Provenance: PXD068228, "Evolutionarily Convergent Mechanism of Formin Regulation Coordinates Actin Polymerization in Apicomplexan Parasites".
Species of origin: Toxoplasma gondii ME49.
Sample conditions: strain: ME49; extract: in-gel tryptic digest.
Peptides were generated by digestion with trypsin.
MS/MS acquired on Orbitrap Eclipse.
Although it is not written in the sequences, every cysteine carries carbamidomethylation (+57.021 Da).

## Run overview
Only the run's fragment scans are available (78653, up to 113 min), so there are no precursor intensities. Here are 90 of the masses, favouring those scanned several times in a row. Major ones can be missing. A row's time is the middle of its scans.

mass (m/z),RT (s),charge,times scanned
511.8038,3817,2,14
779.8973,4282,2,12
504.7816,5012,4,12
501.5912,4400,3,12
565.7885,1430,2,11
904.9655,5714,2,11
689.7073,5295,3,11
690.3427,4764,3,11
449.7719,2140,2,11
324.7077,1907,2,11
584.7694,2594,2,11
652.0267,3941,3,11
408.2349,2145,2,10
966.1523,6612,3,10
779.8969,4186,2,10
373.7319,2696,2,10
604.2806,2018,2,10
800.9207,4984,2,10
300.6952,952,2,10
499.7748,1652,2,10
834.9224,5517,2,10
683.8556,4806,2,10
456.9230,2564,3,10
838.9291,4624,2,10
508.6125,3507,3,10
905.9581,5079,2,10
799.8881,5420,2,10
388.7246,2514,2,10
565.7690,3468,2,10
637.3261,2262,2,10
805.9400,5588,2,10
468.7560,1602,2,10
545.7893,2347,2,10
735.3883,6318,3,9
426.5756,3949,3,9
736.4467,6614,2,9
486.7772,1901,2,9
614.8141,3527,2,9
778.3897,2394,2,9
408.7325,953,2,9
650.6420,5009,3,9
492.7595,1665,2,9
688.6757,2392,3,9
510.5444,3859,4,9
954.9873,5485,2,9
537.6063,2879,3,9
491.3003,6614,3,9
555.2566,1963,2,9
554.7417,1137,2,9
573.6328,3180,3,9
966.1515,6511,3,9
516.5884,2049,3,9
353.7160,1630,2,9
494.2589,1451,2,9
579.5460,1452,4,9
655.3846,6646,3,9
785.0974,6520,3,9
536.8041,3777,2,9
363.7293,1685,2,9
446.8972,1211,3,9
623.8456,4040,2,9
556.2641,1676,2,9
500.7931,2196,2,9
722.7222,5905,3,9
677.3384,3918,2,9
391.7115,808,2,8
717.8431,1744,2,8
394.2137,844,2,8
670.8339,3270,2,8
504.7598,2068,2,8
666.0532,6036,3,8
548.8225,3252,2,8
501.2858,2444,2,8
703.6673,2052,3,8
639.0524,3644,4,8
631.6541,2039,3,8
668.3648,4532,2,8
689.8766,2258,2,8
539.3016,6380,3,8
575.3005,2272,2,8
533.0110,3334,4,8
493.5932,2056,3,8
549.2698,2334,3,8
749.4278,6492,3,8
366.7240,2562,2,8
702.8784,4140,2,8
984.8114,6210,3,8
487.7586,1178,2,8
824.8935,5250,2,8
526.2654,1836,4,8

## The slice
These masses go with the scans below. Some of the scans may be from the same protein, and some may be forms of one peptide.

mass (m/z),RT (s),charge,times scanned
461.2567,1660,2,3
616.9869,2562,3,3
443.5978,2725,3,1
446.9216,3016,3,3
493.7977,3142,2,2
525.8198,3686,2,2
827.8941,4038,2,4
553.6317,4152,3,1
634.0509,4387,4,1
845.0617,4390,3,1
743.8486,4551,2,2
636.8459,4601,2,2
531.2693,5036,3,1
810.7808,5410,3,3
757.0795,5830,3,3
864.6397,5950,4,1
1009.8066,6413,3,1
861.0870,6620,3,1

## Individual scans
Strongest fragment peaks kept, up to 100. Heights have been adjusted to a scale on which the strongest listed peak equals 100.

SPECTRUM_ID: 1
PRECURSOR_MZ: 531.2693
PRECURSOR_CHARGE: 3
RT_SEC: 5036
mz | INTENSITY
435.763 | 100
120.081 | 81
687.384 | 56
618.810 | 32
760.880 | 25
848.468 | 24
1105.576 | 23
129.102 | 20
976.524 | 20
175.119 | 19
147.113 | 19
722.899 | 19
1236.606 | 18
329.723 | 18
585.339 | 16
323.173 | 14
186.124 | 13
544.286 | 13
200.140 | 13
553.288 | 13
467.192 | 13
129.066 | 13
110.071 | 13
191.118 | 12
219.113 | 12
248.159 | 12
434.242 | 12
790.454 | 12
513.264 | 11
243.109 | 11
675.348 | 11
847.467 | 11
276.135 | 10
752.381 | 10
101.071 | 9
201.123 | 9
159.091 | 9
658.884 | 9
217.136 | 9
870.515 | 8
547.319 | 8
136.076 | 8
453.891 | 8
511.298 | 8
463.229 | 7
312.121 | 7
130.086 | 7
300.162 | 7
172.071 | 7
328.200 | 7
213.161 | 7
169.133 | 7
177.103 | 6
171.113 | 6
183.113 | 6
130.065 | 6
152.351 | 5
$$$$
Sequences that fit: {"AGNLMEWDKLWTK": "firm, 99%"}
From: glutamate--tRNA ligase (TGME49_263870, S8F214)
Peak labels:
mz,ion
101.07,a2
129.07,b2
129.10,y1-H2O
130.09,y1-NH3
147.11,y1
159.09,Imm-W
243.11,b3
248.16,y2
434.24,y3
544.29,y8-H2O²⁺
547.32,y4
553.29,y8²⁺
618.81,y9²⁺
675.35,y10²⁺
760.88,y12²⁺
790.45,y6
976.52,y7
1105.58,y8
1236.61,y9

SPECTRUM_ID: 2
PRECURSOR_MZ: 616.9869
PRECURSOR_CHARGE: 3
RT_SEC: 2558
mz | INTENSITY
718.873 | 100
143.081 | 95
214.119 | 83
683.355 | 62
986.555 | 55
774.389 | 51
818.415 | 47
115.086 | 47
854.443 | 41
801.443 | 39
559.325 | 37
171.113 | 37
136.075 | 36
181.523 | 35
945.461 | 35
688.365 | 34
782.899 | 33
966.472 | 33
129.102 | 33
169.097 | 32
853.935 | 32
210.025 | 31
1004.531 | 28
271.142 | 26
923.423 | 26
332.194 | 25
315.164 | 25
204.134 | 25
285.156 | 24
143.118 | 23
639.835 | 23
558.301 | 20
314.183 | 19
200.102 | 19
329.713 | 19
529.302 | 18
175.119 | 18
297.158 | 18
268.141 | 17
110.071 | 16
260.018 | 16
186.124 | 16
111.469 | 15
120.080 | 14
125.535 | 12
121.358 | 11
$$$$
Sequences that fit: {"AAAAQASYEGKLEGAVQGK": "firm, 99%"}
From: glutamate--tRNA ligase (TGME49_263870, S8F214)
Peak labels:
mz,ion
115.09,a2
129.10,y1-H2O
136.08,Imm-Y
143.08,b2
143.12,int. AV-CO
171.11,int. AV
186.12,a3
200.10,int. AQ
204.13,y2
214.12,b3
271.14,int. AAQ
285.16,b4
314.18,y3-H2O
315.16,y3-NH3
332.19,y3
558.30,y11²⁺
559.33,y6
639.84,y12²⁺
683.36,y13²⁺
688.37,y7
718.87,y14²⁺
774.39,y15-NH3²⁺
782.90,y15²⁺
801.44,y8
818.42,y16²⁺
853.94,y17²⁺
854.44,y17²⁺ isotope
986.56,y10

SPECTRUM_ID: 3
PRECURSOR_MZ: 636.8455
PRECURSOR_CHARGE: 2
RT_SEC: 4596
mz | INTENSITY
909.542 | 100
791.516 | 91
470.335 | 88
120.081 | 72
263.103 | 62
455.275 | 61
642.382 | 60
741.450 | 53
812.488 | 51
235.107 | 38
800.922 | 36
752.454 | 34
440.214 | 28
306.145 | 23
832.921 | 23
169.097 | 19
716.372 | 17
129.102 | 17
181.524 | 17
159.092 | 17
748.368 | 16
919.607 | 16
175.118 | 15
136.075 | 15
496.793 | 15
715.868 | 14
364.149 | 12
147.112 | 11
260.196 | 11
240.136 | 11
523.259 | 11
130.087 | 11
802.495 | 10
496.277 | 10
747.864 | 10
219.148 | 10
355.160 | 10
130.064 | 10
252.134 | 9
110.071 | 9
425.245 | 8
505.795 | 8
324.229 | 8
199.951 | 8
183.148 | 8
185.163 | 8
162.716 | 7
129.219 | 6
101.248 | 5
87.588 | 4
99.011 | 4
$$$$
Sequences that fit: {"FDTPAVGDPLLK": "firm, 99%"}
From: glutamate--tRNA ligase (TGME49_263870, S8F214)
Peak labels:
mz,ion
120.08,Imm-F
129.10,y1-H2O
130.09,y1-NH3
147.11,y1
169.10,int. PA
235.11,a2
260.20,y2
263.10,b2
324.23,int. PLL
364.15,b3
440.21,int. PAVGD
455.28,y9²⁺
470.34,y4
496.79,y10-H2O²⁺
505.80,y10²⁺
642.38,y6
741.45,y7
812.49,y8
909.54,y9

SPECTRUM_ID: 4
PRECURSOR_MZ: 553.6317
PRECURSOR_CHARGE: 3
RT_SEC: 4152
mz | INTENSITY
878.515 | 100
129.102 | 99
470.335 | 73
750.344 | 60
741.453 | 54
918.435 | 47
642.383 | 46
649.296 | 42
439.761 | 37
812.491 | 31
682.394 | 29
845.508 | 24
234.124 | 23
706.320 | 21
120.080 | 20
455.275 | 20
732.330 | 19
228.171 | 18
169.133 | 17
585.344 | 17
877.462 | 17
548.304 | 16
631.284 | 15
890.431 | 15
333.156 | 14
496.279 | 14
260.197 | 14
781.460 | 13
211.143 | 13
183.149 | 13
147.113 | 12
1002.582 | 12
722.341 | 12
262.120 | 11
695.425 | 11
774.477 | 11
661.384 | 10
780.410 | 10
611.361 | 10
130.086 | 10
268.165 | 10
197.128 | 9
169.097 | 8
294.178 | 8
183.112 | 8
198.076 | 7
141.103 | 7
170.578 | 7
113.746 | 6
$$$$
Relative to scan 3, this peptide measures about 386.20 Da heavier. Recurring here: that scan's y1, y2, y4, y6, y7, y8 and y9²⁺. Moved by the same mass: scan 3's b2 to 649.30 (b5 here), b3 to 750.34 (b6 here).
Sequences that fit: {"ETRFDTPAVGDPLLK": "firm, 99%"}
From: glutamate--tRNA ligase (TGME49_263870, S8F214)
Peak labels:
mz,ion
120.08,Imm-F
129.10,y1-H2O
130.09,y1-NH3
141.10,int. PA-CO
147.11,y1
169.10,int. PA
183.15,int. PL-CO
211.14,int. PL
260.20,y2
268.17,int. PAV
455.28,y9²⁺
470.34,y4
631.28,b5-H2O
642.38,y6
649.30,b5
732.33,b6-H2O
741.45,y7
750.34,b6
812.49,y8
918.44,b8

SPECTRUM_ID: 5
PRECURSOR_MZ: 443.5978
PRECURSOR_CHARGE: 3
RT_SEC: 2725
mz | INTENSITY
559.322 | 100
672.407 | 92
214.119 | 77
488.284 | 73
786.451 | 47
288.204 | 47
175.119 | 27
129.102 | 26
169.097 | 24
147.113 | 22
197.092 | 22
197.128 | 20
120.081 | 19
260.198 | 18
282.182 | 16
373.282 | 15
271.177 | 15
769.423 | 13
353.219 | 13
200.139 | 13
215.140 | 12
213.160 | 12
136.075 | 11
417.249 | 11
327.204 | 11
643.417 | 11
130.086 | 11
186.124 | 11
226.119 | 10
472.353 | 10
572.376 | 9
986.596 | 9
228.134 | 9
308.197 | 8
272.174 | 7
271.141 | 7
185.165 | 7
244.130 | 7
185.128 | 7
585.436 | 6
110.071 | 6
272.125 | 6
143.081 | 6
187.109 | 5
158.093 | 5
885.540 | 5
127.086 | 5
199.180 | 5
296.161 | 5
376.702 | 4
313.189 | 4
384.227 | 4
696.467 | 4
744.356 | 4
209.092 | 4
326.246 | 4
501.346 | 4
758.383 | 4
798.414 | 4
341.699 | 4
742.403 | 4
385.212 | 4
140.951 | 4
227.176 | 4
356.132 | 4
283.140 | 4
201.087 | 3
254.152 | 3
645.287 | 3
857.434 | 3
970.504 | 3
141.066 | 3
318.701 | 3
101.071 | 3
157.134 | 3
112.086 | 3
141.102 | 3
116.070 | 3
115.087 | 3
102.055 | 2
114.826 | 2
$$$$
Sequences that fit: {"VDKTGDQLVLIK": "good, 90%"}
From: glutamate--tRNA ligase (TGME49_263870, S8F214)
Peak labels:
mz,ion
101.07,Imm-Q
129.10,y1-H2O
130.09,y1-NH3
147.11,y1
187.11,a2
197.09,b2-H2O
260.20,y2
373.28,y3
472.35,y4
585.44,y5
696.47,y6-NH3
744.36,b7
857.43,b8
885.54,y8
986.60,y9
Likely also present: VNLAAELR (2+), giving y1 175.12, b2 214.12, y2 288.20, b3 327.20, y3 417.25, y4 488.28, y5 559.32, y6 672.41, y7 786.45

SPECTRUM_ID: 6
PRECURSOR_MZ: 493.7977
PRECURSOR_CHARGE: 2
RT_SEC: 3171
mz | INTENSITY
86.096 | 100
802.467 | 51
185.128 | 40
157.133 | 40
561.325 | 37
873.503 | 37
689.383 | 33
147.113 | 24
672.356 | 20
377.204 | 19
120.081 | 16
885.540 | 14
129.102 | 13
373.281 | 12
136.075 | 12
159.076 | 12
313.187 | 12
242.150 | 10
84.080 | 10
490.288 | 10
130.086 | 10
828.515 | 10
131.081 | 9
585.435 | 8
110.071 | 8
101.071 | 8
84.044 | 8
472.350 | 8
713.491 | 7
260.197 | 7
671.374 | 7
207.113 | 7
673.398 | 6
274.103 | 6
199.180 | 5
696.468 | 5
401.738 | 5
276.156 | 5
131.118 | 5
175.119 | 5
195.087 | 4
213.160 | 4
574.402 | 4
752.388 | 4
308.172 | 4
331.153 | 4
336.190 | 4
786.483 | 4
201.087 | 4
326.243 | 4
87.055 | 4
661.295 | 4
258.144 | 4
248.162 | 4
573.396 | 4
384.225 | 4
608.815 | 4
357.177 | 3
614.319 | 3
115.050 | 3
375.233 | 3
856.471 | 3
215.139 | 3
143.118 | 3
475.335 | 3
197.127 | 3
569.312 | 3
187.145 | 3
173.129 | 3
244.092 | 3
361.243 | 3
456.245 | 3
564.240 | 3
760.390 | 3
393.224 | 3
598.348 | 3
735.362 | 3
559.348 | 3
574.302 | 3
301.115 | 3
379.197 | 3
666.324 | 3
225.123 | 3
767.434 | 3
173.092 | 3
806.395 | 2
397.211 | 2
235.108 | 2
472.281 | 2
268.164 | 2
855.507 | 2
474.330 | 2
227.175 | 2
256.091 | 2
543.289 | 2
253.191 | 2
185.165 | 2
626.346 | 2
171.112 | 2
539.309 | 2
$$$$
Relative to scan 5, this peptide measures about 342.19 Da lighter. Shared peaks include scan 5's y1, y2, y3, y4, y5 and y8.
Sequences that fit: {"TGDQLVLIK": "firm, 99%"}
From: glutamate--tRNA ligase (TGME49_263870, S8F214)
Peak labels:
mz,ion
84.04,Imm-Q-NH3
84.08,Imm-K-NH3
86.10,Imm-L/I
101.07,Imm-Q
129.10,y1-H2O
130.09,y1-NH3
131.08,a2
147.11,y1
159.08,b2
256.09,b3-H2O
260.20,y2
274.10,b3
301.12,int. GDQ
326.24,int. LVL
357.18,int. DQL
373.28,y3
456.25,int. DQLV
472.35,y4
585.44,y5
614.32,b6
696.47,y6-NH3
713.49,y6
828.52,y7
885.54,y8

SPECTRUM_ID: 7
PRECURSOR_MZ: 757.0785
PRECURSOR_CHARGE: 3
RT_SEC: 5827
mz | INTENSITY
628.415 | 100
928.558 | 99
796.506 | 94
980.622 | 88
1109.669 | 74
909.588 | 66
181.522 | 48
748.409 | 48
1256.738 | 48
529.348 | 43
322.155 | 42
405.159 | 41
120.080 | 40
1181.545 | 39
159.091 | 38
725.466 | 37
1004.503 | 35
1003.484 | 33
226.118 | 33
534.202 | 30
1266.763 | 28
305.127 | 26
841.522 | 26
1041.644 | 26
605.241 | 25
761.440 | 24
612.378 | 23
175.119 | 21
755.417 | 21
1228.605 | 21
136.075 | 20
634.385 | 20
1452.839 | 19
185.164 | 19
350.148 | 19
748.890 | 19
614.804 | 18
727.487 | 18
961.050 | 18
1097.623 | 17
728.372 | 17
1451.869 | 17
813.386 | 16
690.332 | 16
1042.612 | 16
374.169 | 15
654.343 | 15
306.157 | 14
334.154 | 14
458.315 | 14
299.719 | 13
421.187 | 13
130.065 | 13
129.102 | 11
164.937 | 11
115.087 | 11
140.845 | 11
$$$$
Sequences that fit: {"WYAFIHGQPQISNVVAVALR": "firm, 99%"}
From: glutamate--tRNA ligase (TGME49_263870, S8F214)
Peak labels:
mz,ion
120.08,Imm-F
136.08,Imm-Y
159.09,Imm-W
175.12,y1
322.16,a2
350.15,b2
421.19,b3
458.32,y4
529.35,y5
614.80,b10²⁺
628.42,y6
727.49,y7
841.52,y8
928.56,y9
1003.48,b8
1041.64,y10
1228.61,b10
1266.76,y12
Likely also present: CPFEAIAIINLPR (2+), giving b3 405.16, b4 534.20, b5 605.24, y6 725.47, y7 796.51, y8 909.59, y9 980.62, y10 1109.67, y11 1256.74

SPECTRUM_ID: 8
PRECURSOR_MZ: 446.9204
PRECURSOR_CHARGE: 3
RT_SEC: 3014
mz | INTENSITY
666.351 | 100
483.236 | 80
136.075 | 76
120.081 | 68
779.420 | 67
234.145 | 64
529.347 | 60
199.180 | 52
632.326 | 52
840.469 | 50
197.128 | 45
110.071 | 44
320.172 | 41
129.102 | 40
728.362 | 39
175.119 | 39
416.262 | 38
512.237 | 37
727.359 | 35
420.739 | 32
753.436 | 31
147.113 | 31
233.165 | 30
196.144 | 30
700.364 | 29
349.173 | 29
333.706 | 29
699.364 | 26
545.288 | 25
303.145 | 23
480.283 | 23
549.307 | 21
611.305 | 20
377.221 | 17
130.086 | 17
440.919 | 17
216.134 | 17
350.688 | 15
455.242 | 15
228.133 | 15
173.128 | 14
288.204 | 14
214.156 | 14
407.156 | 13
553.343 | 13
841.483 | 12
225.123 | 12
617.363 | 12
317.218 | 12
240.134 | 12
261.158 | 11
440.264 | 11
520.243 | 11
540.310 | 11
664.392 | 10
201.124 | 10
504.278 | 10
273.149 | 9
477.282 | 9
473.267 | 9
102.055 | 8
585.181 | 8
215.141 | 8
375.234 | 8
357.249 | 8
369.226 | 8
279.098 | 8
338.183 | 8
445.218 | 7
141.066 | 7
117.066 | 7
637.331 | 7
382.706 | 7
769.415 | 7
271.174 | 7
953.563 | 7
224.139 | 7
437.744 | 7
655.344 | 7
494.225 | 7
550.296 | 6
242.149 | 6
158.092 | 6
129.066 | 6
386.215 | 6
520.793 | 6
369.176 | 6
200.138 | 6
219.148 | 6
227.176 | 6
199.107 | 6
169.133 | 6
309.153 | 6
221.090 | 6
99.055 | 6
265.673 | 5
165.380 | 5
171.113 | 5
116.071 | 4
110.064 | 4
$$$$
Sequences that fit: {"QLGSLSSHLQLR": "firm, 99%"}
From: glutamate--tRNA ligase (TGME49_263870, S8F214)
Peak labels:
mz,ion
110.07,Imm-H
158.09,y1-NH3
175.12,y1
214.16,a2
224.14,b2-H2O
225.12,b2-NH3
242.15,b2
271.17,a3
288.20,y2
333.71,y5²⁺
338.18,int. SHL
369.18,b4-NH3
377.22,y6²⁺
416.26,y3
420.74,y7²⁺
440.92,precursor-H2O³⁺
477.28,y8²⁺
520.79,y9²⁺
529.35,y4
549.31,y10²⁺
655.34,b7-H2O
753.44,y6
840.47,y7
Likely also present: YRYPFVYDSK (3+), giving y1 147.11, y2 234.15, b2 320.17, y3 349.17, b3 483.24, y4 512.24, y5 611.31, b5 727.36

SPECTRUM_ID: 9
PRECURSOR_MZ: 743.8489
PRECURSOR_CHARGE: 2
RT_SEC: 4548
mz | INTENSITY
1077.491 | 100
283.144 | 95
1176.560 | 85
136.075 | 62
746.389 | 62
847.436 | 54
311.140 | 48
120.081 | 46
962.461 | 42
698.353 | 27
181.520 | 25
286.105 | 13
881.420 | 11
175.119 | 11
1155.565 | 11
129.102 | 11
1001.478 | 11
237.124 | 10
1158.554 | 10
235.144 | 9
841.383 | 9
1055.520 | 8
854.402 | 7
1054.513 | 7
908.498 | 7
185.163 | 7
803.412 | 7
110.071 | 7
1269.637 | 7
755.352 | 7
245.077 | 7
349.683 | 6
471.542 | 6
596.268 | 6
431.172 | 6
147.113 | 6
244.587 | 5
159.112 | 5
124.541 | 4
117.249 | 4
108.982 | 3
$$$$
Sequences that fit: {"FYVDDTPTELMR": "firm, 99%"}
From: glutamate--tRNA ligase (TGME49_263870, S8F214)
Peak labels:
mz,ion
120.08,Imm-F
136.08,Imm-Y
175.12,y1
283.14,a2
311.14,b2
746.39,y6
847.44,y7
962.46,y8
1077.49,y9
1158.55,y10-H2O
1176.56,y10

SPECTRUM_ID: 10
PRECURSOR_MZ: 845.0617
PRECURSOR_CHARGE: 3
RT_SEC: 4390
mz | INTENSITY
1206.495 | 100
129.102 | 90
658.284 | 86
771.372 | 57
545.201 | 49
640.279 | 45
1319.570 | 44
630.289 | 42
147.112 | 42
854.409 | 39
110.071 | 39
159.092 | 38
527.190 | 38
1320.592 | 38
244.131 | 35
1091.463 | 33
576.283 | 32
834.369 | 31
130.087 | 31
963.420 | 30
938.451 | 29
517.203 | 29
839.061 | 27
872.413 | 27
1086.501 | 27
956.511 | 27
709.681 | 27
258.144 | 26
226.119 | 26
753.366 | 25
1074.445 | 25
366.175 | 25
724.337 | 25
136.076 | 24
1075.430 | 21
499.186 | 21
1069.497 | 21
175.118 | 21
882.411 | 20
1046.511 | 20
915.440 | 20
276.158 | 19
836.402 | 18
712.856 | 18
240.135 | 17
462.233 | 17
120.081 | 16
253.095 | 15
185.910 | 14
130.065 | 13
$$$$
Sequences that fit: {"EYDHLITVDKIDQEEENWEK": "firm, 99%"}
From: glutamate--tRNA ligase (TGME49_263870, S8F214)
Peak labels:
mz,ion
110.07,Imm-H
129.10,y1-H2O
130.09,y1-NH3
136.08,Imm-Y
147.11,y1
159.09,Imm-W
244.13,int. DK
253.10,int. DH
258.14,y2-H2O
276.16,y2
366.18,int. DHL
462.23,y3
517.20,a4
527.19,b4-H2O
545.20,b4
576.28,y4
630.29,a5
640.28,b5-H2O
658.28,b5
712.86,b12-H2O²⁺
724.34,y11²⁺
753.37,b6-H2O
771.37,b6
834.37,y6
839.06,precursor-H2O³⁺
854.41,b7-H2O
872.41,b7
938.45,y15²⁺
963.42,y7
1074.45,y8-NH3
1086.50,b9
1091.46,y8
1206.50,y9
1319.57,y10

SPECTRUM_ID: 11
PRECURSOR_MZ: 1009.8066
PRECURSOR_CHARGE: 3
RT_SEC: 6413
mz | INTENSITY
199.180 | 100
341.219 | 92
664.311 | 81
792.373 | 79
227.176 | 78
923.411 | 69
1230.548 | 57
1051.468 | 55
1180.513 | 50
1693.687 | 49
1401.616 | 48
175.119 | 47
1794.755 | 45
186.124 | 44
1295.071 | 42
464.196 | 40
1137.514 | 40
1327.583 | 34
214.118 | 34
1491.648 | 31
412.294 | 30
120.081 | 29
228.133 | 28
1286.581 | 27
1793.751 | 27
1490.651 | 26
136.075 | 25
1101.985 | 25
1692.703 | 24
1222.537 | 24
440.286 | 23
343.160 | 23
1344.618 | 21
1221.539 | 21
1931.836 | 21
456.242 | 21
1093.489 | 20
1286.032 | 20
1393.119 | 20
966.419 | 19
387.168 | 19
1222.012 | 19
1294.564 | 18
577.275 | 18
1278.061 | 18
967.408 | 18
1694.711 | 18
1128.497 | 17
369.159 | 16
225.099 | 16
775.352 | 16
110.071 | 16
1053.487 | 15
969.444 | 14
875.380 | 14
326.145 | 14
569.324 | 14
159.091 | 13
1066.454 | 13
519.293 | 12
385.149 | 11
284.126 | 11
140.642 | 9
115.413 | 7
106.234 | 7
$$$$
Sequences that fit: {"LLNVEWAAISHTSDYFEQMQSLCER": "firm, 99%"}
From: glutamate--tRNA ligase (TGME49_263870, S8F214)
Peak labels:
mz,ion
110.07,Imm-H
120.08,Imm-F
136.08,Imm-Y
159.09,Imm-W
175.12,y1
186.12,int. NV-CO
199.18,a2
214.12,int. NV
225.10,int. SH
227.18,b2
228.13,int. LN
326.15,int. SHT
341.22,b3
343.16,int. NVE
369.16,int. EWA-H2O
387.17,int. EWA
412.29,a4
440.29,b4
464.20,y3
569.32,b5
577.28,y4
664.31,y5
792.37,y6
923.41,y7
1051.47,y8
1128.50,y19-NH3²⁺
1180.51,y9
1221.54,y20-NH3²⁺
1294.56,y21²⁺
1295.07,y21²⁺ isotope
1327.58,y10
1490.65,y11
1491.65,y11 isotope
1692.70,y13
1793.75,y14
1794.76,y14 isotope

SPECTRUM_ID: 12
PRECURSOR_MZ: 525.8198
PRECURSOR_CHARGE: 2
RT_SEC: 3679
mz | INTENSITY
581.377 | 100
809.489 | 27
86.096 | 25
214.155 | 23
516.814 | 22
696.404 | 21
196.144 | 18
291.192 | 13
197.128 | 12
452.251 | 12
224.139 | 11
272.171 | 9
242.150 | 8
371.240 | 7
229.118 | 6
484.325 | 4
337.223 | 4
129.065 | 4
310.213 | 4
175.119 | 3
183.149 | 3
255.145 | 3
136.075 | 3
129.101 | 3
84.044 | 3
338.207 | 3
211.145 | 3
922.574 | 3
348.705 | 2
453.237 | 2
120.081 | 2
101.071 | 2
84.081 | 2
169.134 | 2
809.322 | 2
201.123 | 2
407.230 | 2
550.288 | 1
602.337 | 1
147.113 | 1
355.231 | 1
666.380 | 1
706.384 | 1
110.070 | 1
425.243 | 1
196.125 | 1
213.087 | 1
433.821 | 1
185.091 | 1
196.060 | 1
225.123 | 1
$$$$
Sequences that fit: {"QIIDPIVPR": "firm, 99%"}
From: glutamate--tRNA ligase (TGME49_263870, S8F214)
Peak labels:
mz,ion
84.04,Imm-Q-NH3
86.10,Imm-L/I
101.07,a1
169.13,int. VP-CO
175.12,y1
183.15,int. PI-CO
185.09,int. DP-CO
197.13,int. VP
201.12,int. ID-CO
211.15,int. PI
213.09,int. DP
214.16,a2
224.14,b2-H2O
225.12,b2-NH3
229.12,int. ID
242.15,b2
255.15,y2-NH3
272.17,y2
291.19,y5²⁺
310.21,int. PIV
337.22,b3-H2O
338.21,b3-NH3
348.71,y6²⁺
355.23,b3
371.24,y3
425.24,int. DPIV
452.25,b4-H2O
453.24,b4-NH3
484.33,y4
516.81,precursor-H2O²⁺
550.29,b5-NH3
581.38,y5
696.40,y6
809.49,y7
922.57,y8

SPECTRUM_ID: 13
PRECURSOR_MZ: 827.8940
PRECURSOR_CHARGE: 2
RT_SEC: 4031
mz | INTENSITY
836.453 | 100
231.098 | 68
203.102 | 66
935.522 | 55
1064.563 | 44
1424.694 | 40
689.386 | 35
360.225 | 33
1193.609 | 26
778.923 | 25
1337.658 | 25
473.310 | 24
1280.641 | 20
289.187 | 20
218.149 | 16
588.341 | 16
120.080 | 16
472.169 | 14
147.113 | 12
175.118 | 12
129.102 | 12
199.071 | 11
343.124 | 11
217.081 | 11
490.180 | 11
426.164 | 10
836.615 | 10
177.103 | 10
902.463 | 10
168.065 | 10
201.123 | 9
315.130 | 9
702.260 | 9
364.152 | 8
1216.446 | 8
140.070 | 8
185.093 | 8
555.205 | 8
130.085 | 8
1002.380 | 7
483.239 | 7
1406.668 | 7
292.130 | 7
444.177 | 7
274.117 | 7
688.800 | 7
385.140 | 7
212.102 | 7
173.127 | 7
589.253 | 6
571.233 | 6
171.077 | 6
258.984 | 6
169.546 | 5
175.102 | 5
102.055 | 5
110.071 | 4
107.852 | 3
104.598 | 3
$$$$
Sequences that fit: {"TESGSEEVFTDIAAAK": "firm, 99%"}
From: glutamate--tRNA ligase (TGME49_263870, S8F214)
Peak labels:
mz,ion
102.06,Imm-E
120.08,Imm-F
129.10,y1-H2O
130.09,y1-NH3
147.11,y1
199.07,int. ES-H2O
201.12,y2-NH3
203.10,a2
217.08,int. ES
218.15,y2
231.10,b2
289.19,y3
360.23,y4
364.15,int. FTD
444.18,b5-H2O
473.31,y5
588.34,y6
689.39,y7
702.26,b7-H2O
836.45,y8
935.52,y9
1064.56,y10
1193.61,y11
1280.64,y12
1337.66,y13
1424.69,y14

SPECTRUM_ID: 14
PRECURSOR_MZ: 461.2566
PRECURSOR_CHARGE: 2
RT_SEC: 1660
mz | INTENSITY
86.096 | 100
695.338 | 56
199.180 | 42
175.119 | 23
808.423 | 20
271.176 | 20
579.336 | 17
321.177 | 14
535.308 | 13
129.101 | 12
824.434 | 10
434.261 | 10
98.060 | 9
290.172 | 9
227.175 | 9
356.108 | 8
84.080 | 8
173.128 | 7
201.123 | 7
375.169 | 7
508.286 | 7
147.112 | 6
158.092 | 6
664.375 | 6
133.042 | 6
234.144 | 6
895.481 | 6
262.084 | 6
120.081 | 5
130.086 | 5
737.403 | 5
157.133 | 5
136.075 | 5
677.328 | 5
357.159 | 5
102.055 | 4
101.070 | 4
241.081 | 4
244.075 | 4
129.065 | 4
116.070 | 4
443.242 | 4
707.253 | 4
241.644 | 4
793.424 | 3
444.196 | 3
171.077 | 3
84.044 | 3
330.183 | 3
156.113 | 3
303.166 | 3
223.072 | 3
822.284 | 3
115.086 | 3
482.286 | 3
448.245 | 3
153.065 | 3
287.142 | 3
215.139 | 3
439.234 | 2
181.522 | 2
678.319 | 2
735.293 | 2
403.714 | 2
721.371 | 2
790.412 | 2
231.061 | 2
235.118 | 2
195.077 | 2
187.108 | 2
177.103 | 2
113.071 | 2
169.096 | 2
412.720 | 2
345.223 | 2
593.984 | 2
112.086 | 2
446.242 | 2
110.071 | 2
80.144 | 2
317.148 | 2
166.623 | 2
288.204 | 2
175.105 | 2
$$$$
Sequences that fit: {"LLCTLSSK": "firm, 99%"}
From: glutamate--tRNA ligase (TGME49_263870, S8F214)
Peak labels:
mz,ion
84.08,Imm-K-NH3
86.10,Imm-L/I
129.10,y1-H2O
130.09,y1-NH3
133.04,Imm-C(cam)
147.11,y1
173.13,int. LS-CO
199.18,a2
201.12,int. LS
215.14,int. TL
227.18,b2
234.14,y2
244.08,int. CT-H2O
262.08,int. CT
303.17,y3-H2O
321.18,y3
357.16,int. LCT-H2O
375.17,int. LCT
434.26,y4
535.31,y5
677.33,y6-H2O
695.34,y6
790.41,y7-H2O
808.42,y7

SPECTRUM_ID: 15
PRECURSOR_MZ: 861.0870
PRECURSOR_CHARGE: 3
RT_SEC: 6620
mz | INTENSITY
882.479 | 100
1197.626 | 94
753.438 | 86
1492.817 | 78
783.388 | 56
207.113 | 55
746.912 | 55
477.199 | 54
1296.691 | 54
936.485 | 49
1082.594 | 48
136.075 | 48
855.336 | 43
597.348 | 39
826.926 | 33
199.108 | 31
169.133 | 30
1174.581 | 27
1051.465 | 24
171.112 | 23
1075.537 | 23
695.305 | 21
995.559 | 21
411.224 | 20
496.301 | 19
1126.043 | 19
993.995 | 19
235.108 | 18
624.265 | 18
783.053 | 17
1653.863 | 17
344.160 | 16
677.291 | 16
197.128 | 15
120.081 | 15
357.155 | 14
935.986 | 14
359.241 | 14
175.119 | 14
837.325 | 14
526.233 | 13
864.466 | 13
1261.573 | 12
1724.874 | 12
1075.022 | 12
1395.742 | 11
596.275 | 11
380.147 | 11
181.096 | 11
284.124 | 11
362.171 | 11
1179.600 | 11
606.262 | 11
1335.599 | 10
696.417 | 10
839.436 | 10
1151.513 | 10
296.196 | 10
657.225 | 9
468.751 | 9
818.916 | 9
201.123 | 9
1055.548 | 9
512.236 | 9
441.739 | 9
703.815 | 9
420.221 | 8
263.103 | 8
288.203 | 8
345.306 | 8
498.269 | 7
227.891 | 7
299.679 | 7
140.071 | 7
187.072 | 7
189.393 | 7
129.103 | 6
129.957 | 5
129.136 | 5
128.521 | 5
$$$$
Sequences that fit: {"AYPTYDFACPVVDSIEGVTHALR": "firm, 99%"}
From: glutamate--tRNA ligase (TGME49_263870, S8F214)
Peak labels:
mz,ion
120.08,Imm-F
136.08,Imm-Y
169.13,int. PV-CO
171.11,int. PT-CO
175.12,y1
181.10,int. PT-H2O
187.07,int. EG
197.13,int. PV
199.11,int. PT
201.12,int. SI
207.11,a2
235.11,b2
263.10,int. DF
288.20,y2
296.20,int. PVV
344.16,int. YPT-H2O
359.24,y3
362.17,int. YPT
380.15,int. TYD
411.22,int. PVVD
441.74,y8²⁺
477.20,int. PTYD
496.30,y4
596.28,b5
597.35,y5
624.27,int. PTYDF
695.31,int. PTYDFA
696.42,y6
746.91,y14²⁺
753.44,y7
783.05,y21³⁺
826.93,y15²⁺
864.47,y8-H2O
882.48,y8
935.99,y17²⁺
995.56,y9
1075.02,y19²⁺
1082.59,y10
1179.60,y11-H2O
1197.63,y11
1296.69,y12
1492.82,y14

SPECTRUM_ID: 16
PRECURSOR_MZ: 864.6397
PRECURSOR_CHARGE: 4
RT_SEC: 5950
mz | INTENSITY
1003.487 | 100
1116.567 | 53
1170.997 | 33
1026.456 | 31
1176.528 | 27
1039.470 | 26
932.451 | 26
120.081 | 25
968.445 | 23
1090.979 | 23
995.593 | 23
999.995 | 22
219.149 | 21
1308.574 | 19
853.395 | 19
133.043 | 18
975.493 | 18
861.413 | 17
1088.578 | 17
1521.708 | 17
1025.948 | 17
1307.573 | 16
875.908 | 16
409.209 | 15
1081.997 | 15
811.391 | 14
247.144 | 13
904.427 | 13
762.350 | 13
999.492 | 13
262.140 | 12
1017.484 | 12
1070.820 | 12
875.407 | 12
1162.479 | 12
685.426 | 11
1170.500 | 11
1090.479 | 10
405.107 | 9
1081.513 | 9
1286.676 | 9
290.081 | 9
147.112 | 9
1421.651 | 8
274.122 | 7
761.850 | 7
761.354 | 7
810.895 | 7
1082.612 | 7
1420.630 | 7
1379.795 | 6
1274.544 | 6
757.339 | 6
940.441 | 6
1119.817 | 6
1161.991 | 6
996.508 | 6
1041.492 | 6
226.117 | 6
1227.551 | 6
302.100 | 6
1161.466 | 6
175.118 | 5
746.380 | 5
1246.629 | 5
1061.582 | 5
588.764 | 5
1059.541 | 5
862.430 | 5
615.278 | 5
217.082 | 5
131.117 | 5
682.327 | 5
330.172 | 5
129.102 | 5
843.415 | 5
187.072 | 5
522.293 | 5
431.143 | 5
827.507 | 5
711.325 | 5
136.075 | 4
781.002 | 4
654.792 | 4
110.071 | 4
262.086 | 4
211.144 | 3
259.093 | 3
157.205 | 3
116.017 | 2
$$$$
Sequences that fit: {"VFIDRDDAALCEDGEEVTLMHWGNCIFDK": "firm, 99%"}
From: glutamate--tRNA ligase (TGME49_263870, S8F214)
Peak labels:
mz,ion
110.07,Imm-H
120.08,Imm-F
129.10,y1-H2O
133.04,Imm-C(cam)
147.11,y1
187.07,int. DA
219.15,a2
247.14,b2
259.09,int. EE
262.09,int. CE-CO
262.14,y2
274.12,int. LC
290.08,int. CE
302.10,int. DDA
405.11,int. CED
409.21,y3
431.14,int. EDGE
522.29,y4
588.76,y9²⁺
682.33,y5
746.38,b6
761.35,y12²⁺
761.85,y12²⁺ isotope
762.35,y12²⁺ 2nd isotope
810.90,y13²⁺
843.42,b7-H2O
853.40,y7
861.41,b7
875.41,y14²⁺
875.91,y14²⁺ isotope
932.45,b8
968.45,y16²⁺
975.49,a9
1003.49,b9
1025.95,y17²⁺
1026.46,y17²⁺ isotope
1039.47,y8
1088.58,a10
1090.48,y18²⁺
1090.98,y18²⁺ isotope
1116.57,b10
1161.99,y19-NH3²⁺
1170.50,y19²⁺
1176.53,y9
1307.57,y10
1308.57,y10 isotope
1521.71,y12

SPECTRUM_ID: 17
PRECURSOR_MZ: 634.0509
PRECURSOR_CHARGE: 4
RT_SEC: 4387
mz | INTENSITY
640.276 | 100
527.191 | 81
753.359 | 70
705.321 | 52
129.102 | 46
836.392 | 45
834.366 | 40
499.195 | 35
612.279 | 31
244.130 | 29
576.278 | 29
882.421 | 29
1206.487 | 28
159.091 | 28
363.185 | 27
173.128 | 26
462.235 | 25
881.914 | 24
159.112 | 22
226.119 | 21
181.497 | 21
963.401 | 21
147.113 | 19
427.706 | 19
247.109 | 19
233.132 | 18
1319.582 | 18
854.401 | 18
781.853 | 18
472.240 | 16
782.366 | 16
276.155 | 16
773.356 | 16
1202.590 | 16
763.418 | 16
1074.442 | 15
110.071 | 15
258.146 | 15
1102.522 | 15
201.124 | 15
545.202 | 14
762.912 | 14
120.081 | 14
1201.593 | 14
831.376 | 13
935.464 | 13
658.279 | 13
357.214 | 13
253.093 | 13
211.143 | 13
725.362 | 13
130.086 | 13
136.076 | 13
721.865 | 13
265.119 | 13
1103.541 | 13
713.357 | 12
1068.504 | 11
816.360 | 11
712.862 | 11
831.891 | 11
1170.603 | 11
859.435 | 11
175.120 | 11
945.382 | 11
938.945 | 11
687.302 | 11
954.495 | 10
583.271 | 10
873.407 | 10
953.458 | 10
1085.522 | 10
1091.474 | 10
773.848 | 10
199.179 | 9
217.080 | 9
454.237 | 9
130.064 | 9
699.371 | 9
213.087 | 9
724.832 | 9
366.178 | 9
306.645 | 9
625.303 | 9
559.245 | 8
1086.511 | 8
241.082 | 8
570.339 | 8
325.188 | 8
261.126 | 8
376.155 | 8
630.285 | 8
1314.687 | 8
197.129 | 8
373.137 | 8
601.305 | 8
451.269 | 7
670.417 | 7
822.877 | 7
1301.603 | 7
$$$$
Same neutral mass as scan 10, in a different charge state and at about the same time. Shared peaks include scan 10's y2, y3, y4, y6, y7, y8, y9 and y10.
Sequences that fit: {"EYDHLITVDKIDQEEENWEK": "firm, 99%"}
From: glutamate--tRNA ligase (TGME49_263870, S8F214)
Peak labels:
mz,ion
110.07,Imm-H
129.10,y1-H2O
130.09,y1-NH3
136.08,Imm-Y
147.11,y1
159.09,Imm-W
173.13,int. TV-CO
201.12,int. TV
244.13,int. DK
253.09,int. DH
258.15,y2-H2O
265.12,a2
276.16,y2
357.21,int. DKI
366.18,int. DHL
373.14,int. DQE
427.71,b7-H2O²⁺
462.24,y3
472.24,int. DKID
527.19,b4-H2O
545.20,b4
559.25,y4-NH3
576.28,y4
630.29,a5
640.28,b5-H2O
658.28,b5
687.30,y5-H2O
705.32,y5
712.86,b12-H2O²⁺
713.36,b12-NH3²⁺
721.87,b12²⁺
753.36,b18³⁺
781.85,y12²⁺
816.36,y6-H2O
822.88,y13-NH3²⁺
831.38,y13²⁺
834.37,y6
854.40,b7-H2O
873.41,y14-NH3²⁺
881.91,y14²⁺
882.42,y14²⁺ isotope
945.38,y7-H2O
953.46,b8-H2O
963.40,y7
1068.50,b9-H2O
1074.44,y8-NH3
1086.51,b9
1091.47,y8
1202.59,y19²⁺
1206.49,y9
1319.58,y10

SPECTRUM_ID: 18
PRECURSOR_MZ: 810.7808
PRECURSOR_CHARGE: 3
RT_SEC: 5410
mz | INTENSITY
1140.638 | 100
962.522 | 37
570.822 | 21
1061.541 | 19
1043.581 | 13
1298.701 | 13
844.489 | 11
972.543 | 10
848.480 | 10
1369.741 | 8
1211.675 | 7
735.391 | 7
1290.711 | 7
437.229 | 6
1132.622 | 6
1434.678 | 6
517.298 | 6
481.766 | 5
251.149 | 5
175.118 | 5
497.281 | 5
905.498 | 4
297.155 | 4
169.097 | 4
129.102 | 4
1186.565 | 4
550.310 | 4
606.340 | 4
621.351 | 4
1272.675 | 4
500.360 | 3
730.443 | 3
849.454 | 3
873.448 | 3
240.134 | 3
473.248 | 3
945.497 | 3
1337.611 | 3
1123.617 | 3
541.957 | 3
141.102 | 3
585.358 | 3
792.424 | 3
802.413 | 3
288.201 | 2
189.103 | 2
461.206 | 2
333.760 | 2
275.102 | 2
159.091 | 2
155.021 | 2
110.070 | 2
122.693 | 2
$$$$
Sequences that fit: {"LHWLANLGGVASAPAQNTELVLR": "firm, 99%"}
From: glutamate--tRNA ligase (TGME49_263870, S8F214)
Peak labels:
mz,ion
110.07,Imm-H
141.10,int. AP-CO
159.09,Imm-W
169.10,int. AP
175.12,y1
240.13,int. APA
251.15,b2
288.20,y2
297.16,int. PAQ
437.23,b3
473.25,b9-NH3²⁺
481.77,b9²⁺
500.36,y4
550.31,b4
570.82,y10²⁺
606.34,y11²⁺
621.35,b5
730.44,y6
735.39,b6
844.49,y7
848.48,b7
905.50,b8
945.50,b9-NH3
962.52,b9
972.54,y8
1043.58,y9
1123.62,y10-NH3
1132.62,b11
1140.64,y10
1211.68,y11
1272.68,b13-H2O
1290.71,b13
1298.70,y12
1369.74,y13

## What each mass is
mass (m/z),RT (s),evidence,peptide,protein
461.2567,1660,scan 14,LLCTLSSK,glutamate--tRNA ligase (S8F214)
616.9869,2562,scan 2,AAAAQASYEGKLEGAVQGK,glutamate--tRNA ligase (S8F214)
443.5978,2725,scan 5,VDKTGDQLVLIK,glutamate--tRNA ligase (S8F214)
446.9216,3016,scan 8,QLGSLSSHLQLR,glutamate--tRNA ligase (S8F214)
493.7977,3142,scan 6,TGDQLVLIK,glutamate--tRNA ligase (S8F214)
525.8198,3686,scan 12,QIIDPIVPR,glutamate--tRNA ligase (S8F214)
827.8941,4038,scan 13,TESGSEEVFTDIAAAK,glutamate--tRNA ligase (S8F214)
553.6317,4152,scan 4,ETRFDTPAVGDPLLK,glutamate--tRNA ligase (S8F214)
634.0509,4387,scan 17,EYDHLITVDKIDQEEENWEK,glutamate--tRNA ligase (S8F214)
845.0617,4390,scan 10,EYDHLITVDKIDQEEENWEK,glutamate--tRNA ligase (S8F214)
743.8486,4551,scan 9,FYVDDTPTELMR,glutamate--tRNA ligase (S8F214)
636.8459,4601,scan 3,FDTPAVGDPLLK,glutamate--tRNA ligase (S8F214)
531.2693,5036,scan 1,AGNLMEWDKLWTK,glutamate--tRNA ligase (S8F214)
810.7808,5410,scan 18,LHWLANLGGVASAPAQNTELVLR,glutamate--tRNA ligase (S8F214)
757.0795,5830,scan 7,WYAFIHGQPQISNVVAVALR,glutamate--tRNA ligase (S8F214)
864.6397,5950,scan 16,VFIDRDDAALCEDGEEVTLMHWGNCIFDK,glutamate--tRNA ligase (S8F214)
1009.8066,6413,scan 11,LLNVEWAAISHTSDYFEQMQSLCER,glutamate--tRNA ligase (S8F214)
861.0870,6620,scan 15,AYPTYDFACPVVDSIEGVTHALR,glutamate--tRNA ligase (S8F214)

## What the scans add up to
- Scans 1, 2, 3, 4, 5, 6, 7, 8, 9, 10, 11, 12, 13, 14, 15, 16, 17 and 18: 17 peptides of glutamate--tRNA ligase (TGME49_263870, S8F214). These scans cover residues 120-143, 185-196, 242-261, 299-317, 378-402, 409-420, 494-516, 604-616, 619-627, 672-700, 729-771, 776-790 and 808-819 of its 849 residues.